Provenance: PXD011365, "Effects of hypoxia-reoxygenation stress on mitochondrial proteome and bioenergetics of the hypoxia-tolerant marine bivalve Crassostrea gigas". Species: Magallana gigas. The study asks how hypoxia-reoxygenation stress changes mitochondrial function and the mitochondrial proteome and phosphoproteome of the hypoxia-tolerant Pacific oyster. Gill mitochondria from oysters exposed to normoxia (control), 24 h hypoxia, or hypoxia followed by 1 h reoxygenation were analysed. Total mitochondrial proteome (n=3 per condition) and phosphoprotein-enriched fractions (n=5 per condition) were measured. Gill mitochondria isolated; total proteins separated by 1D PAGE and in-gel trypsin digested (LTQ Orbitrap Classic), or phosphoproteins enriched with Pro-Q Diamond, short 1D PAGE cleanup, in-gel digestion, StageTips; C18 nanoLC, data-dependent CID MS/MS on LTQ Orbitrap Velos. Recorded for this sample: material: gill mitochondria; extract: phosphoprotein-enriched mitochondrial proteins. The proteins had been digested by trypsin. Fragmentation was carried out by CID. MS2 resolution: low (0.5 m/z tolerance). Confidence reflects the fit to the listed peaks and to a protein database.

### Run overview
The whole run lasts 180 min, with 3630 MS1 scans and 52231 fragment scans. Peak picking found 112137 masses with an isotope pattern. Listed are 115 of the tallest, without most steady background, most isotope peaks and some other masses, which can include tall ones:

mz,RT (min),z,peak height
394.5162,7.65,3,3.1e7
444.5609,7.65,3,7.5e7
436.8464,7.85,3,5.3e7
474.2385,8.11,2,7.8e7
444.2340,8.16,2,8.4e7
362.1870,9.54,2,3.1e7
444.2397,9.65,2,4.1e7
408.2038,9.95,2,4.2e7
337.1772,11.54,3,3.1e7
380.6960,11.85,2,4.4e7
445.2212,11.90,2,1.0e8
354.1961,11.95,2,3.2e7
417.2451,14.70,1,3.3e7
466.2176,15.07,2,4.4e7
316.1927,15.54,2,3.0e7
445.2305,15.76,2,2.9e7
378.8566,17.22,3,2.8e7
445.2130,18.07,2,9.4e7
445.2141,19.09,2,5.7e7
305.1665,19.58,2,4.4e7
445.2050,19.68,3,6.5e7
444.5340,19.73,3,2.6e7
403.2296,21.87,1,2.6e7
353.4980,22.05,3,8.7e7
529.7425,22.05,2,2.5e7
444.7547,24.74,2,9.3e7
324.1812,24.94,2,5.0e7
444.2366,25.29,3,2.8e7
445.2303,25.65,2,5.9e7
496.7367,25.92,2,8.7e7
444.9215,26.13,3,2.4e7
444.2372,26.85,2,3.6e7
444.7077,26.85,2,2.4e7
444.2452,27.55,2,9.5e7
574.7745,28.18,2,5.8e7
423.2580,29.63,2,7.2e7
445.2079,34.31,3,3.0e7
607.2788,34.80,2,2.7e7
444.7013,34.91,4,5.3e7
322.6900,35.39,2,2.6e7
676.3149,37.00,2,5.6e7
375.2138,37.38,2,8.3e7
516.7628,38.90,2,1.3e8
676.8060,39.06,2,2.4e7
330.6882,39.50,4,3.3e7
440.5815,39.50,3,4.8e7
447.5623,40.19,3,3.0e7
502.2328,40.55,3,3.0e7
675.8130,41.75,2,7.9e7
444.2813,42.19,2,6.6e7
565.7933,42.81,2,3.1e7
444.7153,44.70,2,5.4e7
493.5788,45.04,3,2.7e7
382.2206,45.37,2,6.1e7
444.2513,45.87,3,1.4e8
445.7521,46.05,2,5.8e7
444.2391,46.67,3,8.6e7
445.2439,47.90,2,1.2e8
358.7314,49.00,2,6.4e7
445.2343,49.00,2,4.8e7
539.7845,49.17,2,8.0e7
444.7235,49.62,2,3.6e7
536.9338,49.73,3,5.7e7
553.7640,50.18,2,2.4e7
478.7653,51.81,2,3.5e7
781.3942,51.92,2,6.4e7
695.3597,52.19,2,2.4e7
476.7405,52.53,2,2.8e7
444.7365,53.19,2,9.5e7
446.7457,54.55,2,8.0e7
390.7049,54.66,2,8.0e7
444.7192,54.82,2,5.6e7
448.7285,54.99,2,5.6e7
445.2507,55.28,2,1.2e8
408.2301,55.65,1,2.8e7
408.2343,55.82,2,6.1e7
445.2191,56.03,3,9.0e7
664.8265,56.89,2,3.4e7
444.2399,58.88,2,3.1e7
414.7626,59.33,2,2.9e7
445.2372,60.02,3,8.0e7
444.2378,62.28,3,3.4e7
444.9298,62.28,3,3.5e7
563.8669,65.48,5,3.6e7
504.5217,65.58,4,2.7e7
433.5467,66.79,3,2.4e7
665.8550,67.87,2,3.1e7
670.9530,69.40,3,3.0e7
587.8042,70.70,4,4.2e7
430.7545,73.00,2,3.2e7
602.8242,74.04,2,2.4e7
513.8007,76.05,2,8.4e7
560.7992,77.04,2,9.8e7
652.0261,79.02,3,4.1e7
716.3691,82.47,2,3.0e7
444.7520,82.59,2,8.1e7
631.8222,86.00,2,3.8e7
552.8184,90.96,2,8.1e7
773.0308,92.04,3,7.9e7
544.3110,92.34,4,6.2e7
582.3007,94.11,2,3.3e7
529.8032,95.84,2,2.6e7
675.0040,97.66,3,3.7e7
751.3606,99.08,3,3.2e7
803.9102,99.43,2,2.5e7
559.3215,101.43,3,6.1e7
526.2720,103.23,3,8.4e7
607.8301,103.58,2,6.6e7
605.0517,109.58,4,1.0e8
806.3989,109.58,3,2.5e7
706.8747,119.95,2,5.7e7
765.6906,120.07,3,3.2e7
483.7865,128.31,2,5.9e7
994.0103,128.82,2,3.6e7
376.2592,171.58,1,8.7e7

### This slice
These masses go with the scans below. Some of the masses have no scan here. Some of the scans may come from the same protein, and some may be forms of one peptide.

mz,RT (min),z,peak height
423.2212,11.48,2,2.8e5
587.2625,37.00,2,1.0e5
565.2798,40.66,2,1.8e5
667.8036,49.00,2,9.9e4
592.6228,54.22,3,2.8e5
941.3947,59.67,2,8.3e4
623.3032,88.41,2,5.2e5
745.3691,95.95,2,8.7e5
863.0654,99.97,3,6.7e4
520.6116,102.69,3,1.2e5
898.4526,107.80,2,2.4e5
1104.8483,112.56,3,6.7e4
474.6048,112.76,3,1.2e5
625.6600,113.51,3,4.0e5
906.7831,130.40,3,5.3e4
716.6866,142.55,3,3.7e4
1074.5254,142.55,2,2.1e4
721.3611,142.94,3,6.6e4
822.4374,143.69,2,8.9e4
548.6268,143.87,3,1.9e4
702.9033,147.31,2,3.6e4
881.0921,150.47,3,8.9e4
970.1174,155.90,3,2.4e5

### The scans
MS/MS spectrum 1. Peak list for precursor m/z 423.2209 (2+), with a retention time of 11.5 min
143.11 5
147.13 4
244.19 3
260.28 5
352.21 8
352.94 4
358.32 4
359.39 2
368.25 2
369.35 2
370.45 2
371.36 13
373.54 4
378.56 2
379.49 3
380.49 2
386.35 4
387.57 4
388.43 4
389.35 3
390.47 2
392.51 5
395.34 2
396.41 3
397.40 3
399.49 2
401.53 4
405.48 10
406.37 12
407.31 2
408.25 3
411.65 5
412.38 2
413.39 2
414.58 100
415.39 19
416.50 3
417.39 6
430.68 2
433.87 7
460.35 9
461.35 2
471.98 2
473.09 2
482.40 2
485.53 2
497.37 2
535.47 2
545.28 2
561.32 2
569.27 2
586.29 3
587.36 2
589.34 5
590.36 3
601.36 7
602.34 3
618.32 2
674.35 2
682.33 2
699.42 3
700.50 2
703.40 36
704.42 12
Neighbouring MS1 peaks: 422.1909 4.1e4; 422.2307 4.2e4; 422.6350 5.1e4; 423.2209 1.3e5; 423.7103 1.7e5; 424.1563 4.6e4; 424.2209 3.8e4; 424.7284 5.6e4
Suggested sequence: AANEAELK - 0.99
From: 26S proteasome non-ATPase regulatory subunit 6 (CGI_10008786, K1QUE6, Magallana gigas)
Fragment annotation:
143.11	b2
147.13	y1
260.28	y2
352.21	y6++
368.25	b4-H2O
371.36	y3-H2O
414.58	p-H2O++
460.35	y4
461.35	y4 iso1
569.27	b6-NH3
586.29	b6
589.34	y5
682.33	b7-NH3
699.42	b7
703.40	y6
704.42	y6 iso1

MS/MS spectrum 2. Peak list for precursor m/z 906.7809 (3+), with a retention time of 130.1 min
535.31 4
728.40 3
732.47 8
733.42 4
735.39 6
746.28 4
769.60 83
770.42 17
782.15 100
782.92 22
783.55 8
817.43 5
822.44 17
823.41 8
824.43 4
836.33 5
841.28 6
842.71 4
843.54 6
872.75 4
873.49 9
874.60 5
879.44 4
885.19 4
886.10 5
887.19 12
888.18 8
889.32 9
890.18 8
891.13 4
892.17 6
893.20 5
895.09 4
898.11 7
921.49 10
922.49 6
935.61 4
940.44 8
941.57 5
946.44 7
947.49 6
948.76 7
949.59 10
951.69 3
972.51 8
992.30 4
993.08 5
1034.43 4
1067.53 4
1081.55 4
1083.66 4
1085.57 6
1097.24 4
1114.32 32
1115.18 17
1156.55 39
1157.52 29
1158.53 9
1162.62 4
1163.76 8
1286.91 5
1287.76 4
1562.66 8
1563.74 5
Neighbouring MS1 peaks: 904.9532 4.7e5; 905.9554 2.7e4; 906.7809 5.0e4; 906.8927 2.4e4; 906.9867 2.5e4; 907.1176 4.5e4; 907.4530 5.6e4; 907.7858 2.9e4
Suggested sequence: FHLQYQEPIPC(+57.02)E(+14.02)QLVSSLC(+57.02)DLK - 0.90
From: Proteasome subunit alpha type (A0A8W8HWN1, Magallana gigas)
Fragment annotation:
535.31	y4
735.39	y6
782.15	y13++
817.43	b6
822.44	y7
823.41	y7 iso1
887.19	y15++
921.49	y8
922.49	y8 iso1
940.44	b15-NH3++ or b15-H2O++
946.44	b7
951.69	y16++
1034.43	y9
1097.24	y18++
1156.55	b9
1157.52	b9 iso1
1162.62	y10
1562.66	y13
1563.74	y13 iso1

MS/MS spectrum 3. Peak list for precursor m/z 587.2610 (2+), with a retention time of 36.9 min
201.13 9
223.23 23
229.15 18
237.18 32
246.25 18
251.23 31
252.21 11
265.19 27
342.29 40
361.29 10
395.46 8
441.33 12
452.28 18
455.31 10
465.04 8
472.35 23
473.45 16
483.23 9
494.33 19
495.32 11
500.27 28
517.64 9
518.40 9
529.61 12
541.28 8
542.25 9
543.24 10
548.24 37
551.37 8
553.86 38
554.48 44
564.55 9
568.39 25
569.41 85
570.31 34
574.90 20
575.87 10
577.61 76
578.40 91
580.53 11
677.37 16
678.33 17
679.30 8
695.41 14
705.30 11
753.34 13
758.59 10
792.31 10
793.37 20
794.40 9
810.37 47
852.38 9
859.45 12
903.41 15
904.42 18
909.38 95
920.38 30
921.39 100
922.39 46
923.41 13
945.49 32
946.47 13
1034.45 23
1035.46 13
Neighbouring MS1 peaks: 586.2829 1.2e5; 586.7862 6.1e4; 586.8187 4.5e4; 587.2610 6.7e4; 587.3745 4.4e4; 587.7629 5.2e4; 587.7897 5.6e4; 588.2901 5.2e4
Suggested sequence: TYVDNEYNR - 0.98
From: Protein kinase domain-containing protein (A0A8W8K1H9, Magallana gigas)
Fragment annotation:
237.18	a2
265.19	b2
452.28	y3
455.31	y7++
578.40	p-H2O++
677.37	y5-H2O
678.33	y5-NH3
679.30	y5-NH3 iso1
695.41	y5
705.30	b6-NH3
792.31	y6-H2O
793.37	y6-NH3
794.40	y6-NH3 iso1
810.37	y6
909.38	y7

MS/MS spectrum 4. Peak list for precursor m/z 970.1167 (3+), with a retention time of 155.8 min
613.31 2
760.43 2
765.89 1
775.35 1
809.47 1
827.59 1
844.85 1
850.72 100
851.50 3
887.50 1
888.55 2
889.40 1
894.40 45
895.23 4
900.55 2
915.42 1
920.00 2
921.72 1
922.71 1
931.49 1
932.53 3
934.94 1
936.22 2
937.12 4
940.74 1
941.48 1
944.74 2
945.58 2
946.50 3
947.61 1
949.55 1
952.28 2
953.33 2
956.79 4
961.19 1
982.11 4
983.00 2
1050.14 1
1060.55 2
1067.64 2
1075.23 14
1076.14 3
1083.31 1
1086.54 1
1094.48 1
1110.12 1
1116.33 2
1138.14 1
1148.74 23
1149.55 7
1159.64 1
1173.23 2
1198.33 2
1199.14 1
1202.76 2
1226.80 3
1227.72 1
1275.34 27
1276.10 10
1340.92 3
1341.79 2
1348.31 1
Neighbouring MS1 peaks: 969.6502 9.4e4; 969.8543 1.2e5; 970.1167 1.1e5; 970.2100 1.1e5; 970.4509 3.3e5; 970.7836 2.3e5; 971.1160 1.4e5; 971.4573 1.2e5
Suggested sequence: VEMPGVFWGQC(+57.02)SEIC(+57.02)GALHSFMPIR - 0.99
From: Cytochrome c oxidase subunit 2 (COX2, A0A0G2R561, Magallana gigas)
Fragment annotation:
850.72	y22+++
894.40	y23+++
946.50	b8
947.61	b8 iso1
982.11	y17++
1075.23	y18++
1148.74	y19++
1226.80	y21++
1275.34	y22++
1340.92	y23++

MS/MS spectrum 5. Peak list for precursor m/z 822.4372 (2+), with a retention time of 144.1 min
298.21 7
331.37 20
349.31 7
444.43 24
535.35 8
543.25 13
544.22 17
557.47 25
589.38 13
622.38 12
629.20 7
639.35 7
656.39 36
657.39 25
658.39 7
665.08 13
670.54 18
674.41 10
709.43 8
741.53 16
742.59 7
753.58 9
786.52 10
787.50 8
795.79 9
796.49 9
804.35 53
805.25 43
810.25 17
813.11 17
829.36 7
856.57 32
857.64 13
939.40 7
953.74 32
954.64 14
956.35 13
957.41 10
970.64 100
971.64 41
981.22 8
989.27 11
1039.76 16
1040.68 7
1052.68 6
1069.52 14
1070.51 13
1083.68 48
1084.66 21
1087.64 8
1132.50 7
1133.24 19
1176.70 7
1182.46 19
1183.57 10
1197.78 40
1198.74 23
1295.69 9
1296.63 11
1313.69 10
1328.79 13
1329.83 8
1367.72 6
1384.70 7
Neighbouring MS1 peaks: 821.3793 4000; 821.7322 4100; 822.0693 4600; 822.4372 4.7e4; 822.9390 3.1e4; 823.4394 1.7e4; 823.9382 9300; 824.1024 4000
Suggested sequence: EGEMNLNDALLLAIK - 0.99
From: Proteasome subunit alpha type (A0A8W8HWN1, Magallana gigas)
Fragment annotation:
298.21	b3-H2O
331.37	y3
444.43	y4
543.25	b5-H2O
544.22	b5-NH3
557.47	y5
656.39	b6-H2O
665.08	y12++
670.54	y6
674.41	b6
741.53	y7
742.59	y7 iso1
856.57	y8
857.64	y8 iso1
956.35	b9-H2O
970.64	y9
971.64	y9 iso1
1069.52	b10-H2O
1083.68	y10
1084.66	y10 iso1
1087.64	b10
1197.78	y11
1198.74	y11 iso1
1295.69	b12-H2O
1296.63	b12-NH3
1313.69	b12
1328.79	y12
1329.83	y12 iso1
1367.72	b13-NH3
1384.70	b13

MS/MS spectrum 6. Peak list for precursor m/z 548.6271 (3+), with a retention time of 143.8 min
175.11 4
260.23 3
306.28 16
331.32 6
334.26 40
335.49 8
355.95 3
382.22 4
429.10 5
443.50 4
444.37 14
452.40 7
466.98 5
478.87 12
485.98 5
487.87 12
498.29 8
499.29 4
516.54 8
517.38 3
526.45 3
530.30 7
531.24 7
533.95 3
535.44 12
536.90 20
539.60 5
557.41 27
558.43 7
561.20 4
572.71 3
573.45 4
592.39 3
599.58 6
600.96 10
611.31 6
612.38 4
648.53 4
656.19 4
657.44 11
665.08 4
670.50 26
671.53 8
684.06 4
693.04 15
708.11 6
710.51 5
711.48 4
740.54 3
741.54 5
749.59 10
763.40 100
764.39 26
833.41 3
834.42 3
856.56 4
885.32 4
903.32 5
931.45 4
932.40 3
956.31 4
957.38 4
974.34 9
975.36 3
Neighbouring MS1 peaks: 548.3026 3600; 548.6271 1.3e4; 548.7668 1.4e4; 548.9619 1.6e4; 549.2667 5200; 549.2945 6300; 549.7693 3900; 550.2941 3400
The same neutral mass as scan 5, at another charge and at about the same time. Shared peaks include scan 5's y3, y4, y5, y6, y7, y8 and y12++.
Suggested sequence: EGEMNLNDALLLAIK - 0.99
From: Proteasome subunit alpha type (A0A8W8HWN1, Magallana gigas)
Fragment annotation:
260.23	y2
331.32	y3
444.37	y4
478.87	b9-H2O++
485.98	y9++
487.87	b9++
535.44	b10-H2O++
557.41	y5
558.43	y5 iso1
561.20	b5
599.58	y11++
600.96	b11++
657.44	b12++
665.08	y12++
670.50	y6
671.53	y6 iso1
693.04	b13++
741.54	y7
749.59	b14++
856.56	y8
903.32	b8
974.34	b9
975.36	b9 iso1

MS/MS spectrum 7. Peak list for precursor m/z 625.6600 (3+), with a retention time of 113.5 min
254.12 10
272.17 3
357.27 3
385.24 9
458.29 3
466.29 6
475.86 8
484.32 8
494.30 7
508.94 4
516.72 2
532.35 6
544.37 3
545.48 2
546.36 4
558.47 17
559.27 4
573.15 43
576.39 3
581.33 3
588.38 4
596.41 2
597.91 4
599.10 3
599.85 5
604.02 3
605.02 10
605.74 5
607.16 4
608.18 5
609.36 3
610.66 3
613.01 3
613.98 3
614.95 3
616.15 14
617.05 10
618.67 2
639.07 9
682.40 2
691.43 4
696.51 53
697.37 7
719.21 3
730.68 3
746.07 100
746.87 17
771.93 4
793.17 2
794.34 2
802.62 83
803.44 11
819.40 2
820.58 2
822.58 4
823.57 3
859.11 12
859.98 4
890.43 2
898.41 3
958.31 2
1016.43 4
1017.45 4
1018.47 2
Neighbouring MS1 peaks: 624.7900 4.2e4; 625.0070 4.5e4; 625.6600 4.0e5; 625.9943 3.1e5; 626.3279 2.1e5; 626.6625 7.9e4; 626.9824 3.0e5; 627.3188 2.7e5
Suggested sequence: GTILVDNVLFHGDPYSK - 0.99
From: Caffeoyl-CoA O-methyltransferase (A0A8W8I1H5, Magallana gigas)
Fragment annotation:
254.12	b3-H2O
272.17	b3
385.24	b4
466.29	b5-H2O
475.86	y8++
484.32	b5
494.30	y4
532.35	y9++
573.15	y15+++
639.07	y11++
691.43	b13++
696.51	y12++
746.07	y13++
802.62	y14++
859.11	y15++

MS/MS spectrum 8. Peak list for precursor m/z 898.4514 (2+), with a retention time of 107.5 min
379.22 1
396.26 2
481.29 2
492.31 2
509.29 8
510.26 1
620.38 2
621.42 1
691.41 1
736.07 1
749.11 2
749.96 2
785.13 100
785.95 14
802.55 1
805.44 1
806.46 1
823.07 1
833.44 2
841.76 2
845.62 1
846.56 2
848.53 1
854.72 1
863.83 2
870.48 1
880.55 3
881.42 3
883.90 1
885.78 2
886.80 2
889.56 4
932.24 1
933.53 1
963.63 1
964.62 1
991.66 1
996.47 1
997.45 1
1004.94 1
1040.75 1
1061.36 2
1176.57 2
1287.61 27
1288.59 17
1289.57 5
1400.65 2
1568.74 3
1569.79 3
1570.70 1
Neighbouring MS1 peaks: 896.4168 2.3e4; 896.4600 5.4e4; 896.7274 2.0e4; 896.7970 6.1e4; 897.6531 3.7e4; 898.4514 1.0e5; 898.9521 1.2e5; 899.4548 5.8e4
Suggested sequence: NLPALPEEVEEDAIEK - 0.99
From: Protein kinase domain-containing protein (A0A8W8K1H9, Magallana gigas)
Fragment annotation:
509.29	b5
510.26	b5 iso1
785.13	y14++
841.76	y15++
889.56	p-H2O++
1287.61	y11
1288.59	y11 iso1
1568.74	y14
1569.79	y14 iso1

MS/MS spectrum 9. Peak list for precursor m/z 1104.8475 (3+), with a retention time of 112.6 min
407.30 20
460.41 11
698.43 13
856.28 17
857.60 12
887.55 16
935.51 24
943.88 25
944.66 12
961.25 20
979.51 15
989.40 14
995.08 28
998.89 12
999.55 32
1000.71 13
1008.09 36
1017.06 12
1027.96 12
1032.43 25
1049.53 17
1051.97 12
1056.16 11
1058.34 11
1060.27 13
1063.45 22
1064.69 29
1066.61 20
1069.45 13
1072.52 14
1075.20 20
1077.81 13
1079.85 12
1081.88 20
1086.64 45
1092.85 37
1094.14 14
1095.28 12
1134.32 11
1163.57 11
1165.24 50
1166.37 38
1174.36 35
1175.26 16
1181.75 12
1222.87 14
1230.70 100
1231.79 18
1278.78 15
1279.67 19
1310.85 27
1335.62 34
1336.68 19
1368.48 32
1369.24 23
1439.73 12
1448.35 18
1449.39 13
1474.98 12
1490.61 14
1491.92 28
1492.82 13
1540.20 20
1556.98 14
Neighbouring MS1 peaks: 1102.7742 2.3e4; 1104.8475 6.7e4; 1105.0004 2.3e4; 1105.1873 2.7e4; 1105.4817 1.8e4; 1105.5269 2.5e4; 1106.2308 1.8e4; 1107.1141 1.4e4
Suggested sequence: not identified

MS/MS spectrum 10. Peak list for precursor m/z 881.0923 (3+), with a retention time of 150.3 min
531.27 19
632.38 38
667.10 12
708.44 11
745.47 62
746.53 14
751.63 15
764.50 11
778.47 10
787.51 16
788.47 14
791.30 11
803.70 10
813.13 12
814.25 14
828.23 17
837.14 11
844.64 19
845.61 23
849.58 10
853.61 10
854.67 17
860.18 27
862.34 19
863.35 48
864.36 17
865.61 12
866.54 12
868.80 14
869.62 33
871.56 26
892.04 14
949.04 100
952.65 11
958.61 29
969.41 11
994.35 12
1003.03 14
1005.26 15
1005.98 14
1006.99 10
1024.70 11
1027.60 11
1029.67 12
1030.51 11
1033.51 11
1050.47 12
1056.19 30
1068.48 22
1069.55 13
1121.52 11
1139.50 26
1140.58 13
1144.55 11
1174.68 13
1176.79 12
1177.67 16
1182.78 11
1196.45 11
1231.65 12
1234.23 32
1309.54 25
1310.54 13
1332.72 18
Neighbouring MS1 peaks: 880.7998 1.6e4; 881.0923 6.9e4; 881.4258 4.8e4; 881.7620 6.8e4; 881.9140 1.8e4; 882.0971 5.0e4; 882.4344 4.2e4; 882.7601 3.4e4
Suggested sequence: LYNDMAC(+71.04)SVAGITSDANVLTNELR - 0.70 or other - 0.30
From: Proteasome subunit alpha type (A0A8W8HWN1, Magallana gigas), if the peptide is right
Fragment annotation:
531.27	y4
632.38	y5
667.10	y12++
745.47	y6
746.53	y6 iso1
787.51	y15++
837.14	y16++
844.64	y7
949.04	b18++
958.61	y8
969.41	b8
1003.03	y19++
1029.67	y9
1050.47	b9-H2O
1056.19	b20++
1068.48	b9
1069.55	b9 iso1
1121.52	b10-H2O
1139.50	b10
1140.58	b10 iso1
1144.55	y10
1177.67	b22++
1196.45	b11
1231.65	y11
1234.23	b23++
1309.54	b12
1310.54	b12 iso1
1332.72	y12

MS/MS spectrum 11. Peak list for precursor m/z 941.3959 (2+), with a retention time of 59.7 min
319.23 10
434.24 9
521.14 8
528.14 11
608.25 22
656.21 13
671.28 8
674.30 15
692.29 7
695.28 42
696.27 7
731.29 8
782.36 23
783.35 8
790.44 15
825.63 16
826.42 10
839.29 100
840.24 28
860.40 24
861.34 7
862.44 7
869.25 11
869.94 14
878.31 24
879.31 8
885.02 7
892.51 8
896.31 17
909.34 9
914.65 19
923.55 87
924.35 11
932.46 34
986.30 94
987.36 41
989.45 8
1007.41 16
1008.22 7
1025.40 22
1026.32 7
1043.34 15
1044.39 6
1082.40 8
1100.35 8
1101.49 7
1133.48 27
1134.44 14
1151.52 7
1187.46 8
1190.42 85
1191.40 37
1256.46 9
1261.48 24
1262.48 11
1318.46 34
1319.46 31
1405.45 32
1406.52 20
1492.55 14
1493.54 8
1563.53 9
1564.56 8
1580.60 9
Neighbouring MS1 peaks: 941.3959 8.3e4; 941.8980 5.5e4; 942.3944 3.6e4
Suggested sequence: GSSASSSGAGFFGSSSSDSGR - 0.99
From: Protein kinase domain-containing protein (A0A8W8K1H9, Magallana gigas)
Fragment annotation:
319.23	y3
434.24	y4
521.14	y5
608.25	y6
674.30	b9-H2O
692.29	b9
695.28	y7
696.27	y7 iso1
731.29	b10-H2O
782.36	y8
783.35	y8 iso1
790.44	y17++
839.29	y9
840.24	y9 iso1
860.40	y19-H2O++
869.25	y19++
878.31	b11-H2O
879.31	b11-H2O iso1
896.31	b11
932.46	p-H2O++
986.30	y10
987.36	y10 iso1
1025.40	b12-H2O
1026.32	b12-H2O iso1
1043.34	b12
1044.39	b12 iso1
1082.40	b13-H2O
1100.35	b13
1133.48	y11
1134.44	y11 iso1
1187.46	b14
1190.42	y12
1191.40	y12 iso1
1256.46	b15-H2O
1261.48	y13
1262.48	y13 iso1
1318.46	y14
1319.46	y14 iso1
1405.45	y15
1406.52	y15 iso1
1492.55	y16
1493.54	y16 iso1
1563.53	b18
1564.56	b18 iso1

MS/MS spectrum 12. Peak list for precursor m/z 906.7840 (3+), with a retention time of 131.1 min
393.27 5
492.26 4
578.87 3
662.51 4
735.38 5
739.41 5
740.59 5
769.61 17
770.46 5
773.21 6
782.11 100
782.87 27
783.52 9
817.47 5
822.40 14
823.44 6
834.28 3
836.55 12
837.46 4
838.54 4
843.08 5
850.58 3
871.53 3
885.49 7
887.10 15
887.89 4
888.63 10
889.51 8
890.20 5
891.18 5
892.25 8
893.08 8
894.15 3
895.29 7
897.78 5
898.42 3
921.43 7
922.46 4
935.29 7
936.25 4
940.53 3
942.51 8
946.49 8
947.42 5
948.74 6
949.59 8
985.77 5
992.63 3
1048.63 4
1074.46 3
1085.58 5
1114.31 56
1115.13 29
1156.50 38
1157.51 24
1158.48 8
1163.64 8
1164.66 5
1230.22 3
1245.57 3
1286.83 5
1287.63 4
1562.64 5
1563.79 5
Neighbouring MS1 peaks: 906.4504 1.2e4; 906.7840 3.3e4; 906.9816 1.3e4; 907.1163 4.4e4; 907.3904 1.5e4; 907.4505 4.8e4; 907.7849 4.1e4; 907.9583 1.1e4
The same precursor as scan 2. A modification may sit on another residue here, which would move the fragments between the two sites. The peaks in common include scan 2's b6, b7, b9, y13, y13++ and y15++.
Suggested sequence: FHLQYQEPIPC(+57.02)EQLVSSLC(+71.04)DLK - 0.70 or other - 0.30
From: Proteasome subunit alpha type (A0A8W8HWN1, Magallana gigas), if the peptide is right
Fragment annotation:
578.87	b9++
662.51	y5
782.11	y13++
817.47	b6
836.55	y7
837.46	y7 iso1
887.10	y15++
946.49	b7
947.42	b7 iso1
1048.63	y9
1085.58	b18++
1156.50	b9
1157.51	b9 iso1
1230.22	b20++
1562.64	y13
1563.79	y13 iso1

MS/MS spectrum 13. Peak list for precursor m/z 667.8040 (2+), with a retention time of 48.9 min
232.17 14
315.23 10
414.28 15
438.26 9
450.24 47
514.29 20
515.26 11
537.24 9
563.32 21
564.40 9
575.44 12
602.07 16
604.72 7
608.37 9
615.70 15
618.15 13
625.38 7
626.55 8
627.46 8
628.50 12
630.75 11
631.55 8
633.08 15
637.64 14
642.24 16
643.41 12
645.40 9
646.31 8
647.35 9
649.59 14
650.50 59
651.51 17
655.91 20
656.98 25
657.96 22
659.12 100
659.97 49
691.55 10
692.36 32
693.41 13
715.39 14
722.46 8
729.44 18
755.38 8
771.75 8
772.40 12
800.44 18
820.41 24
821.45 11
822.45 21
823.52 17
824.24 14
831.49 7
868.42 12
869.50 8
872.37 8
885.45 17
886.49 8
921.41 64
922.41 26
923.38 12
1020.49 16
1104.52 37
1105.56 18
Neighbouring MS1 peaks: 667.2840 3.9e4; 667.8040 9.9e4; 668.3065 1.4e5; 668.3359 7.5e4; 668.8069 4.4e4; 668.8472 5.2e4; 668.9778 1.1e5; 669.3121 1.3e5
Suggested sequence: ANEVTQEIC(+57.02)DR - 0.99
From: non-specific serine/threonine protein kinase (A0A8W8HYJ7, Magallana gigas)
Fragment annotation:
315.23	b3
414.28	b4
450.24	y3
563.32	y4
564.40	y4 iso1
575.44	y9++
625.38	b6-H2O
659.12	p-H2O++
692.36	y5
693.41	y5 iso1
755.38	b7-NH3
772.40	b7
820.41	y6
821.45	y6 iso1
868.42	b8-NH3
869.50	b8-NH3 iso1
885.45	b8
886.49	b8 iso1
921.41	y7
922.41	y7 iso1
1020.49	y8

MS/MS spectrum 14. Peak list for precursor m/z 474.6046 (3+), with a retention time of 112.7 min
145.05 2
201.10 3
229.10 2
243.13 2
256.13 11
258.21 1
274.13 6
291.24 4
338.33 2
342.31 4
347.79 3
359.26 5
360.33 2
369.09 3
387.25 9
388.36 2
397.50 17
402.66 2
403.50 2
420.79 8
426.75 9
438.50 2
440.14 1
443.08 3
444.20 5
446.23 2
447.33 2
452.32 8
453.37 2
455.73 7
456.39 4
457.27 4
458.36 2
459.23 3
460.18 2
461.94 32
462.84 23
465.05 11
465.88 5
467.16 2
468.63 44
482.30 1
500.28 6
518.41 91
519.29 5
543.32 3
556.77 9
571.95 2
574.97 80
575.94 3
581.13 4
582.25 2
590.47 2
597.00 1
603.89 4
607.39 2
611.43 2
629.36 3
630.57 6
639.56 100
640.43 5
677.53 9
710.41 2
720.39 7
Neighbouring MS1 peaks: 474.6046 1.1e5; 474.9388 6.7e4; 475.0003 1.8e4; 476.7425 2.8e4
Suggested sequence: GSEILEVLHSLPK - 0.99
From: 26S proteasome non-ATPase regulatory subunit 6 (CGI_10008786, K1QUE6, Magallana gigas)
Fragment annotation:
145.05	b2
256.13	b3-H2O
274.13	b3
347.79	y6++
387.25	b4
388.36	b4 iso1
397.50	y7++
426.75	y11+++
444.20	y4
461.94	y8++
468.63	p-H2O+++
500.28	b5
518.41	y9++
574.97	y10++
629.36	b6
639.56	y11++

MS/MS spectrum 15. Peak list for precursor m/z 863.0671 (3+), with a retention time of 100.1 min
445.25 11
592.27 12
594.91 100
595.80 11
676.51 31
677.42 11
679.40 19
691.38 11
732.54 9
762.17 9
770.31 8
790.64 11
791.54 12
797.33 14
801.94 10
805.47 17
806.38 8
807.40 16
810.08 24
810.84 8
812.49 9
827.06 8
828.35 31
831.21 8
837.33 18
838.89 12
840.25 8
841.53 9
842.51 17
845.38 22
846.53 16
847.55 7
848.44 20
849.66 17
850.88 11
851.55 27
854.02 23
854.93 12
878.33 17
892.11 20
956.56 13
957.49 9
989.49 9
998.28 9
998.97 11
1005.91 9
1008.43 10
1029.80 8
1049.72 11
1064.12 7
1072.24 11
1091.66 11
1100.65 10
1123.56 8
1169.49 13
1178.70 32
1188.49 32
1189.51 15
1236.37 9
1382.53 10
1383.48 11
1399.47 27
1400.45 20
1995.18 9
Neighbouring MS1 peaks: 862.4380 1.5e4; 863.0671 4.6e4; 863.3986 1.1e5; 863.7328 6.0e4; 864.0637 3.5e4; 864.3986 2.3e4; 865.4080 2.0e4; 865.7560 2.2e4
Suggested sequence: VNSDNFQSN(+0.98)GATYPGGVAQSFGGVGR - 0.85 or other - 0.15
From: Carbohydrate kinase PfkB domain-containing protein (A0A8W8N1T1, Magallana gigas)
Fragment annotation:
445.25	y5
592.27	y6
594.91	y13++
676.51	y14++
679.40	y7
691.38	b13-H2O++
762.17	y16++
790.64	y17++
807.40	y8
848.44	y18++
878.33	y9
892.11	y19++ or b8
989.49	b20-H2O++ or b9-H2O
998.28	b20++
1029.80	y21++
1064.12	b10
1072.24	b21++
1091.66	y12 or b22-H2O++
1100.65	b22++
1169.49	b24-H2O++
1178.70	b24++
1188.49	y13
1189.51	y13 iso1
1236.37	b12
1399.47	b13
1400.45	b13 iso1

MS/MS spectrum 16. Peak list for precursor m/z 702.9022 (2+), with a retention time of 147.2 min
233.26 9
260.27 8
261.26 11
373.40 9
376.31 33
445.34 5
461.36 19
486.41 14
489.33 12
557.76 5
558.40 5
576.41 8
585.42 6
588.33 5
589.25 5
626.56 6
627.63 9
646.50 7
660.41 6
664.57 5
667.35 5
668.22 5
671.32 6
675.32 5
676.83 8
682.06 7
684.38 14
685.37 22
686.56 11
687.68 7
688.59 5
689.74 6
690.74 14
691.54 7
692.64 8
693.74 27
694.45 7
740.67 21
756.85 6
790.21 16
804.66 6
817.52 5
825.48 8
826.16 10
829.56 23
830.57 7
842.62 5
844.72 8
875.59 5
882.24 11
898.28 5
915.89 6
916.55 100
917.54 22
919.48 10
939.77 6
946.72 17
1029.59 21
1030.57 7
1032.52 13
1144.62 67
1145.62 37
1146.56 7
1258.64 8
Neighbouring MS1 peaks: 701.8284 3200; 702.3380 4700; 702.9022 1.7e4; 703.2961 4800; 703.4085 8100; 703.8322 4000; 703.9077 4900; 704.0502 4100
Suggested sequence: LFDISEDVLILK - 0.99
From: Hepatocyte growth factor receptor (A0A8W8LRF4, Magallana gigas)
Fragment annotation:
233.26	a2
260.27	y2
261.26	b2
373.40	y3
376.31	b3
461.36	a4
486.41	y4
489.33	b4
558.40	b5-H2O
576.41	b5
585.42	y5
646.50	y11++
693.74	p-H2O++
829.56	y7
830.57	y7 iso1
916.55	y8
917.54	y8 iso1
919.48	b8
1029.59	y9
1030.57	y9 iso1
1032.52	b9
1144.62	y10
1258.64	b11

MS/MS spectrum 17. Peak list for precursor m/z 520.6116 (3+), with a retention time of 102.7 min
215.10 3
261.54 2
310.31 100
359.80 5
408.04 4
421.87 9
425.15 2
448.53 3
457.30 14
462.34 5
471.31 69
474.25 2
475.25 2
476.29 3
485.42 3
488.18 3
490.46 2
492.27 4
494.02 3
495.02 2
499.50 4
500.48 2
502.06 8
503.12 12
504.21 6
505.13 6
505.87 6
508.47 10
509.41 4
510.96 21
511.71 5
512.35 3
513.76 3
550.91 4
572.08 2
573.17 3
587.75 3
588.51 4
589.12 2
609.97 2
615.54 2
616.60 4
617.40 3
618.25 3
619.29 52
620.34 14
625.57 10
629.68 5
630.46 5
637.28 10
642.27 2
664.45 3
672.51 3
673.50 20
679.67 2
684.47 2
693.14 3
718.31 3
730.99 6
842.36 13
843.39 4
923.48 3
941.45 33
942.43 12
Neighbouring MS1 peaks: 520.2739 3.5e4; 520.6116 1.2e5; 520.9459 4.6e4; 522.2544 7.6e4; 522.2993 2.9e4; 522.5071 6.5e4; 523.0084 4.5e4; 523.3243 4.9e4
Suggested sequence: VDLYHTLVPPSYR - 0.99
From: Protein NATD1 (A0A8W8M4A5, Magallana gigas)
Fragment annotation:
215.10	b2
310.31	y5++
359.80	y6++
421.87	b7++
425.15	y3
471.31	b8++
510.96	b9-H2O++
619.29	y5
620.34	y5 iso1
673.50	y11++
718.31	y6
730.99	y12++
842.36	b7
843.39	b7 iso1
941.45	b8
942.43	b8 iso1

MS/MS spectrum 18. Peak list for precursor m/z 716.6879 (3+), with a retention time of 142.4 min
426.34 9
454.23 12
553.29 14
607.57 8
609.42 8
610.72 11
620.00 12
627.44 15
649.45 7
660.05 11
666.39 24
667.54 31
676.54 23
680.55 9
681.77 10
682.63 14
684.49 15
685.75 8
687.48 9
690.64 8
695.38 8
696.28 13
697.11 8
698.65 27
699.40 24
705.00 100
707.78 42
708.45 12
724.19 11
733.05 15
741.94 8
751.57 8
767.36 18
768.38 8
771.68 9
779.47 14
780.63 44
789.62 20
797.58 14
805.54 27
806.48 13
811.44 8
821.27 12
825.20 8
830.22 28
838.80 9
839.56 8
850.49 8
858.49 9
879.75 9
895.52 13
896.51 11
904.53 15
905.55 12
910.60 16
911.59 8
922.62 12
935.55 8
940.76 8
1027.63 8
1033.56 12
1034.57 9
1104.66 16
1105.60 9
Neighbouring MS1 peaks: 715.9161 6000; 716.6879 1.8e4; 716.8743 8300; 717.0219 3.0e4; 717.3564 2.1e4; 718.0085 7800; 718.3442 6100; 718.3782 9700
Suggested sequence: ENEVVLLIDEVQTGC(+57.02)GSTGK - 0.90
From: (S)-3-amino-2-methylpropionate transaminase (CGI_10025808, K1QXS3, Magallana gigas)
Fragment annotation:
609.42	y6
620.00	y12++
627.44	b11++
649.45	y7-NH3
666.39	y7
667.54	y13-H2O++ or b6-NH3
676.54	y13++
682.63	b12-H2O++
684.49	b6
733.05	y14++ or b13-H2O++
741.94	b13++
767.36	y8
768.38	y8 iso1
780.63	y15-H2O++ or b7-NH3
789.62	y15++
797.58	b7
850.49	b15++
895.52	y9
910.60	b8
911.59	b8 iso1
922.62	b17++

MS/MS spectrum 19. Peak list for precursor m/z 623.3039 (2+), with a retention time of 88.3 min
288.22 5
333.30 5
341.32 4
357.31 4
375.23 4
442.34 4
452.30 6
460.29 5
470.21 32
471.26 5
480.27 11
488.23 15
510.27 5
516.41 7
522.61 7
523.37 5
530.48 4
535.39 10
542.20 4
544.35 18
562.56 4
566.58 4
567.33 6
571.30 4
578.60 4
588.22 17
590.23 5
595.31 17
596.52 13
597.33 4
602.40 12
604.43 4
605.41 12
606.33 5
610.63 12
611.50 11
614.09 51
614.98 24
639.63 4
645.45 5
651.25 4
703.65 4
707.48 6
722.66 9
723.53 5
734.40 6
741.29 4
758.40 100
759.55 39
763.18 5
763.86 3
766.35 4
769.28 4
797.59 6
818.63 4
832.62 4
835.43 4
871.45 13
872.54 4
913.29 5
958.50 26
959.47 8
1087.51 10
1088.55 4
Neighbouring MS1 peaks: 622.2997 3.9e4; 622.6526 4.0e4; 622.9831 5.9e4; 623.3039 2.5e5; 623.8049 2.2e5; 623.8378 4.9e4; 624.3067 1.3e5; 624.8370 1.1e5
Suggested sequence: SAESIYDFSVK - 0.99
From: Glutathione peroxidase (A0A8W8IS31, Magallana gigas)
Fragment annotation:
288.22	b3
333.30	y3
375.23	b4
460.29	a5
470.21	b5-H2O
471.26	b5-H2O iso1
480.27	y4
488.23	b5
535.39	y9-H2O++
544.35	y9++
595.31	y5
614.09	p-H2O++
651.25	b6
758.40	y6
759.55	y6 iso1
766.35	b7
871.45	y7
872.54	y7 iso1
958.50	y8
959.47	y8 iso1
1087.51	y9
1088.55	y9 iso1

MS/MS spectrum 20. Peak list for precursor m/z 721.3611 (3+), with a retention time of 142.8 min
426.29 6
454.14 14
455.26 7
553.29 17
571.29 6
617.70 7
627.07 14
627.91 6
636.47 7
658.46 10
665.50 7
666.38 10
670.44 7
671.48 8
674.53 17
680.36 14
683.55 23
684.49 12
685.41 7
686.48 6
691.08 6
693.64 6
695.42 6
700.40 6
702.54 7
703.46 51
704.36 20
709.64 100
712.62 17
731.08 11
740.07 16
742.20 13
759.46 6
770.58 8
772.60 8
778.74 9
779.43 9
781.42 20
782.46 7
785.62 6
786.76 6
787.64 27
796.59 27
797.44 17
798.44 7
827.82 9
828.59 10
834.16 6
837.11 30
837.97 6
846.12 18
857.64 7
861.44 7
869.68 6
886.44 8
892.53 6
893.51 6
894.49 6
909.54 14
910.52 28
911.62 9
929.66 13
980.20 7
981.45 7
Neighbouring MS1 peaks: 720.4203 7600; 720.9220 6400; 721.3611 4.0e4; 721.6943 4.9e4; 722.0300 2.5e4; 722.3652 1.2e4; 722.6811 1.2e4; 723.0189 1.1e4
Suggested sequence: ENEVVLLIDEVQTGC(+71.04)GSTGK - 0.40 or other - 0.60
From: (S)-3-amino-2-methylpropionate transaminase (CGI_10025808, K1QXS3, Magallana gigas), if the peptide is right
Fragment annotation:
553.29	b5-H2O
571.29	b5
627.07	y12++
666.38	b6-H2O
680.36	y7
683.55	y13++
740.07	y14++
742.20	b13++
770.58	b14++
779.43	b7-H2O
781.42	y8
782.46	y8 iso1
796.59	y15++
837.11	y16-H2O++
846.12	y16++
909.54	y9
910.52	b8
911.62	b8 iso1
929.66	b17++

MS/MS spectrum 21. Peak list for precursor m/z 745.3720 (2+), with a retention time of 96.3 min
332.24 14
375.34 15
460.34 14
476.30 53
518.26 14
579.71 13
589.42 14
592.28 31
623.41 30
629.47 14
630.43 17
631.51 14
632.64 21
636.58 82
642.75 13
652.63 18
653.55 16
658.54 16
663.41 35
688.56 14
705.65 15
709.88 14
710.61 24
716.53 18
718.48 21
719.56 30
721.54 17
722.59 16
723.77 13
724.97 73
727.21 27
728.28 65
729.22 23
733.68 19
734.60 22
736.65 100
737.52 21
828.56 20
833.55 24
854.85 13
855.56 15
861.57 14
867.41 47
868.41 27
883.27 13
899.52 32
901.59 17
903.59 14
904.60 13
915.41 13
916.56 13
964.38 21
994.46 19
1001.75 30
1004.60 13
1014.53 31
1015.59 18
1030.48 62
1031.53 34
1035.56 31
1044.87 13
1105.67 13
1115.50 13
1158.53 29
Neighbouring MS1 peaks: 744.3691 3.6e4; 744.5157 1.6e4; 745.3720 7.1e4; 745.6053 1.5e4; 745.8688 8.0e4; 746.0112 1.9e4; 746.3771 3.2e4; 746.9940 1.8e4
Suggested sequence: AFLQYDYITNNK - 0.99
From: Protein NATD1 (A0A8W8M4A5, Magallana gigas)
Fragment annotation:
332.24	b3
375.34	y3
460.34	b4
476.30	y4
589.42	y5
623.41	b5
636.58	y10++
709.88	y11++
736.65	p-H2O++
867.41	y7
868.41	y7 iso1
1014.53	b8
1015.59	b8 iso1
1030.48	y8
1031.53	y8 iso1
1115.50	b9
1158.53	y9

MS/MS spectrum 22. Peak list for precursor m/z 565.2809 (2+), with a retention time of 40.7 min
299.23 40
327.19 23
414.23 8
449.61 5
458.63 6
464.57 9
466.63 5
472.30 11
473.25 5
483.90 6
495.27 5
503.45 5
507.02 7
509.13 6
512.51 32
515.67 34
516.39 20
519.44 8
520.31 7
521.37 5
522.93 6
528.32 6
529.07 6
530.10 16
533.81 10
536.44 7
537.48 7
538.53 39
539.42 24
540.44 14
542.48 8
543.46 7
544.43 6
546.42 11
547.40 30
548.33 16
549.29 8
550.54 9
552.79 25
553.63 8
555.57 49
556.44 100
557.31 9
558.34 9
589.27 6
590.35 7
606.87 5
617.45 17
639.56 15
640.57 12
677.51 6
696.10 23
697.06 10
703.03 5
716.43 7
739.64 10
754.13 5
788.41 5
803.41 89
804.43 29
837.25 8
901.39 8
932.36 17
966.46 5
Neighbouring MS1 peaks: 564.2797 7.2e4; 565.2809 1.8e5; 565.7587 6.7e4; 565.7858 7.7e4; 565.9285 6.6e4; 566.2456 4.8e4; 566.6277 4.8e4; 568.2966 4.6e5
Suggested sequence: YYSVNEVQK - 0.70 or other - 0.30
From: Dedicator of cytokinesis protein 1 (A0A8W8J173, Magallana gigas), if the peptide is right
Fragment annotation:
299.23	a2
327.19	b2
414.23	b3
495.27	b4-H2O
503.45	y4
556.44	p-H2O++
617.45	y5
716.43	y6
803.41	y7
804.43	y7 iso1

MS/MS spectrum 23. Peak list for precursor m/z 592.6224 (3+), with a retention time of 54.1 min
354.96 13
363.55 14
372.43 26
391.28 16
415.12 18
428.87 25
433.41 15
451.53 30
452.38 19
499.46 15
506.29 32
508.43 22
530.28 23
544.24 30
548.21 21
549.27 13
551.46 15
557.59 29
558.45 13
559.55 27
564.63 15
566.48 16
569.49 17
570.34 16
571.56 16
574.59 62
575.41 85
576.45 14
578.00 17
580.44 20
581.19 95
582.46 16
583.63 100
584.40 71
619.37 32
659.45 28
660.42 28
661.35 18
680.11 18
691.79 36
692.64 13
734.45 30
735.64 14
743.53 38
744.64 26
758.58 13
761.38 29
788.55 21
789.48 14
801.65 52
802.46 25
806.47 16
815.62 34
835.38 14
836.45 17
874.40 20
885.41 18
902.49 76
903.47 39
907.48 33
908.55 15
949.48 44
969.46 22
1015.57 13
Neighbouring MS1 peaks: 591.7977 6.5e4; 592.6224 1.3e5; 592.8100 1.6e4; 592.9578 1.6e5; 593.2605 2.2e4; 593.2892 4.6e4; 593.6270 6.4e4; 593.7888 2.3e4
Suggested sequence: SSDKNQTLNEDLFHK - 0.99
From: Uncharacterized protein (A0A8W8IBG4, Magallana gigas)
Fragment annotation:
451.53	y7++
508.43	y8++
544.24	y4
659.45	y5
680.11	y11++
761.38	b7
788.55	y6
789.48	y6 iso1
801.65	y13++
815.62	b14++
874.40	b8
902.49	y7
903.47	y7 iso1
1015.57	y8

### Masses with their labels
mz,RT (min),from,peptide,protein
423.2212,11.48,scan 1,AANEAELK,26S proteasome non-ATPase regulatory subunit 6 (K1QUE6)
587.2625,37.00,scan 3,TYVDNEYNR,Protein kinase domain-containing protein (A0A8W8K1H9)
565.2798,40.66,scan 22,YYSVNEVQK (uncertain),"Dedicator of cytokinesis protein 1 (A0A8W8J173), if the peptide is right"
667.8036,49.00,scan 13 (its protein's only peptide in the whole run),ANEVTQEIC(+57.02)DR,non-specific serine/threonine protein kinase (A0A8W8HYJ7) (rests on one peptide)
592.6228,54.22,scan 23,SSDKNQTLNEDLFHK,Uncharacterized protein (A0A8W8IBG4)
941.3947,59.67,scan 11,GSSASSSGAGFFGSSSSDSGR,Protein kinase domain-containing protein (A0A8W8K1H9)
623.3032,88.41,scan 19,SAESIYDFSVK,Glutathione peroxidase (A0A8W8IS31)
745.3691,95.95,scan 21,AFLQYDYITNNK,Protein NATD1 (A0A8W8M4A5)
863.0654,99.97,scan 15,VNSDNFQSN(+0.98)GATYPGGVAQSFGGVGR,Carbohydrate kinase PfkB domain-containing protein (A0A8W8N1T1)
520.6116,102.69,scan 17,VDLYHTLVPPSYR,Protein NATD1 (A0A8W8M4A5)
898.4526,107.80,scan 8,NLPALPEEVEEDAIEK,Protein kinase domain-containing protein (A0A8W8K1H9)
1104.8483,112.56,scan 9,no label,-
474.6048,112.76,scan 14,GSEILEVLHSLPK,26S proteasome non-ATPase regulatory subunit 6 (K1QUE6)
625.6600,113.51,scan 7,GTILVDNVLFHGDPYSK,Caffeoyl-CoA O-methyltransferase (A0A8W8I1H5)
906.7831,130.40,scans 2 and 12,FHLQYQEPIPC(+57.02)E(+14.02)QLVSSLC(+57.02)DLK,Proteasome subunit alpha type (A0A8W8HWN1)
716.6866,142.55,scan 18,ENEVVLLIDEVQTGC(+57.02)GSTGK,(S)-3-amino-2-methylpropionate transaminase (K1QXS3)
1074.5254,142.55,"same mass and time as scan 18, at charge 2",ENEVVLLIDEVQTGC(+57.02)GSTGK,(S)-3-amino-2-methylpropionate transaminase (K1QXS3)
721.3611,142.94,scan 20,ENEVVLLIDEVQTGC(+71.04)GSTGK (only a guess),"(S)-3-amino-2-methylpropionate transaminase (K1QXS3), if the peptide is right"
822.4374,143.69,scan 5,EGEMNLNDALLLAIK,Proteasome subunit alpha type (A0A8W8HWN1)
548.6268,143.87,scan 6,EGEMNLNDALLLAIK,Proteasome subunit alpha type (A0A8W8HWN1)
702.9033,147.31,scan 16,LFDISEDVLILK,Hepatocyte growth factor receptor (A0A8W8LRF4)
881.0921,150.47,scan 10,LYNDMAC(+71.04)SVAGITSDANVLTNELR (uncertain),"Proteasome subunit alpha type (A0A8W8HWN1), if the peptide is right"
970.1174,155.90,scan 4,VEMPGVFWGQC(+57.02)SEIC(+57.02)GALHSFMPIR,COX2

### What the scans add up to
- Scans 1 and 14: 2 peptides of 26S proteasome non-ATPase regulatory subunit 6 (CGI_10008786, K1QUE6, Magallana gigas). These scans cover residues 75-82 and 243-255 of its 389 residues.
- Scans 2, 5 and 6: 2 peptides of Proteasome subunit alpha type (A0A8W8HWN1, Magallana gigas). These scans cover residues 97-118 and 181-195 of its 256 residues. Scans 10 and 12 may belong here too.
- Scans 3, 8 and 11: 3 peptides of Protein kinase domain-containing protein (A0A8W8K1H9, Magallana gigas). These scans cover residues 71-91, 127-135 and 302-317 of its 640 residues.
- Scans 17 and 21: 2 peptides of Protein NATD1 (A0A8W8M4A5, Magallana gigas). These scans cover residues 52-76 of its 116 residues.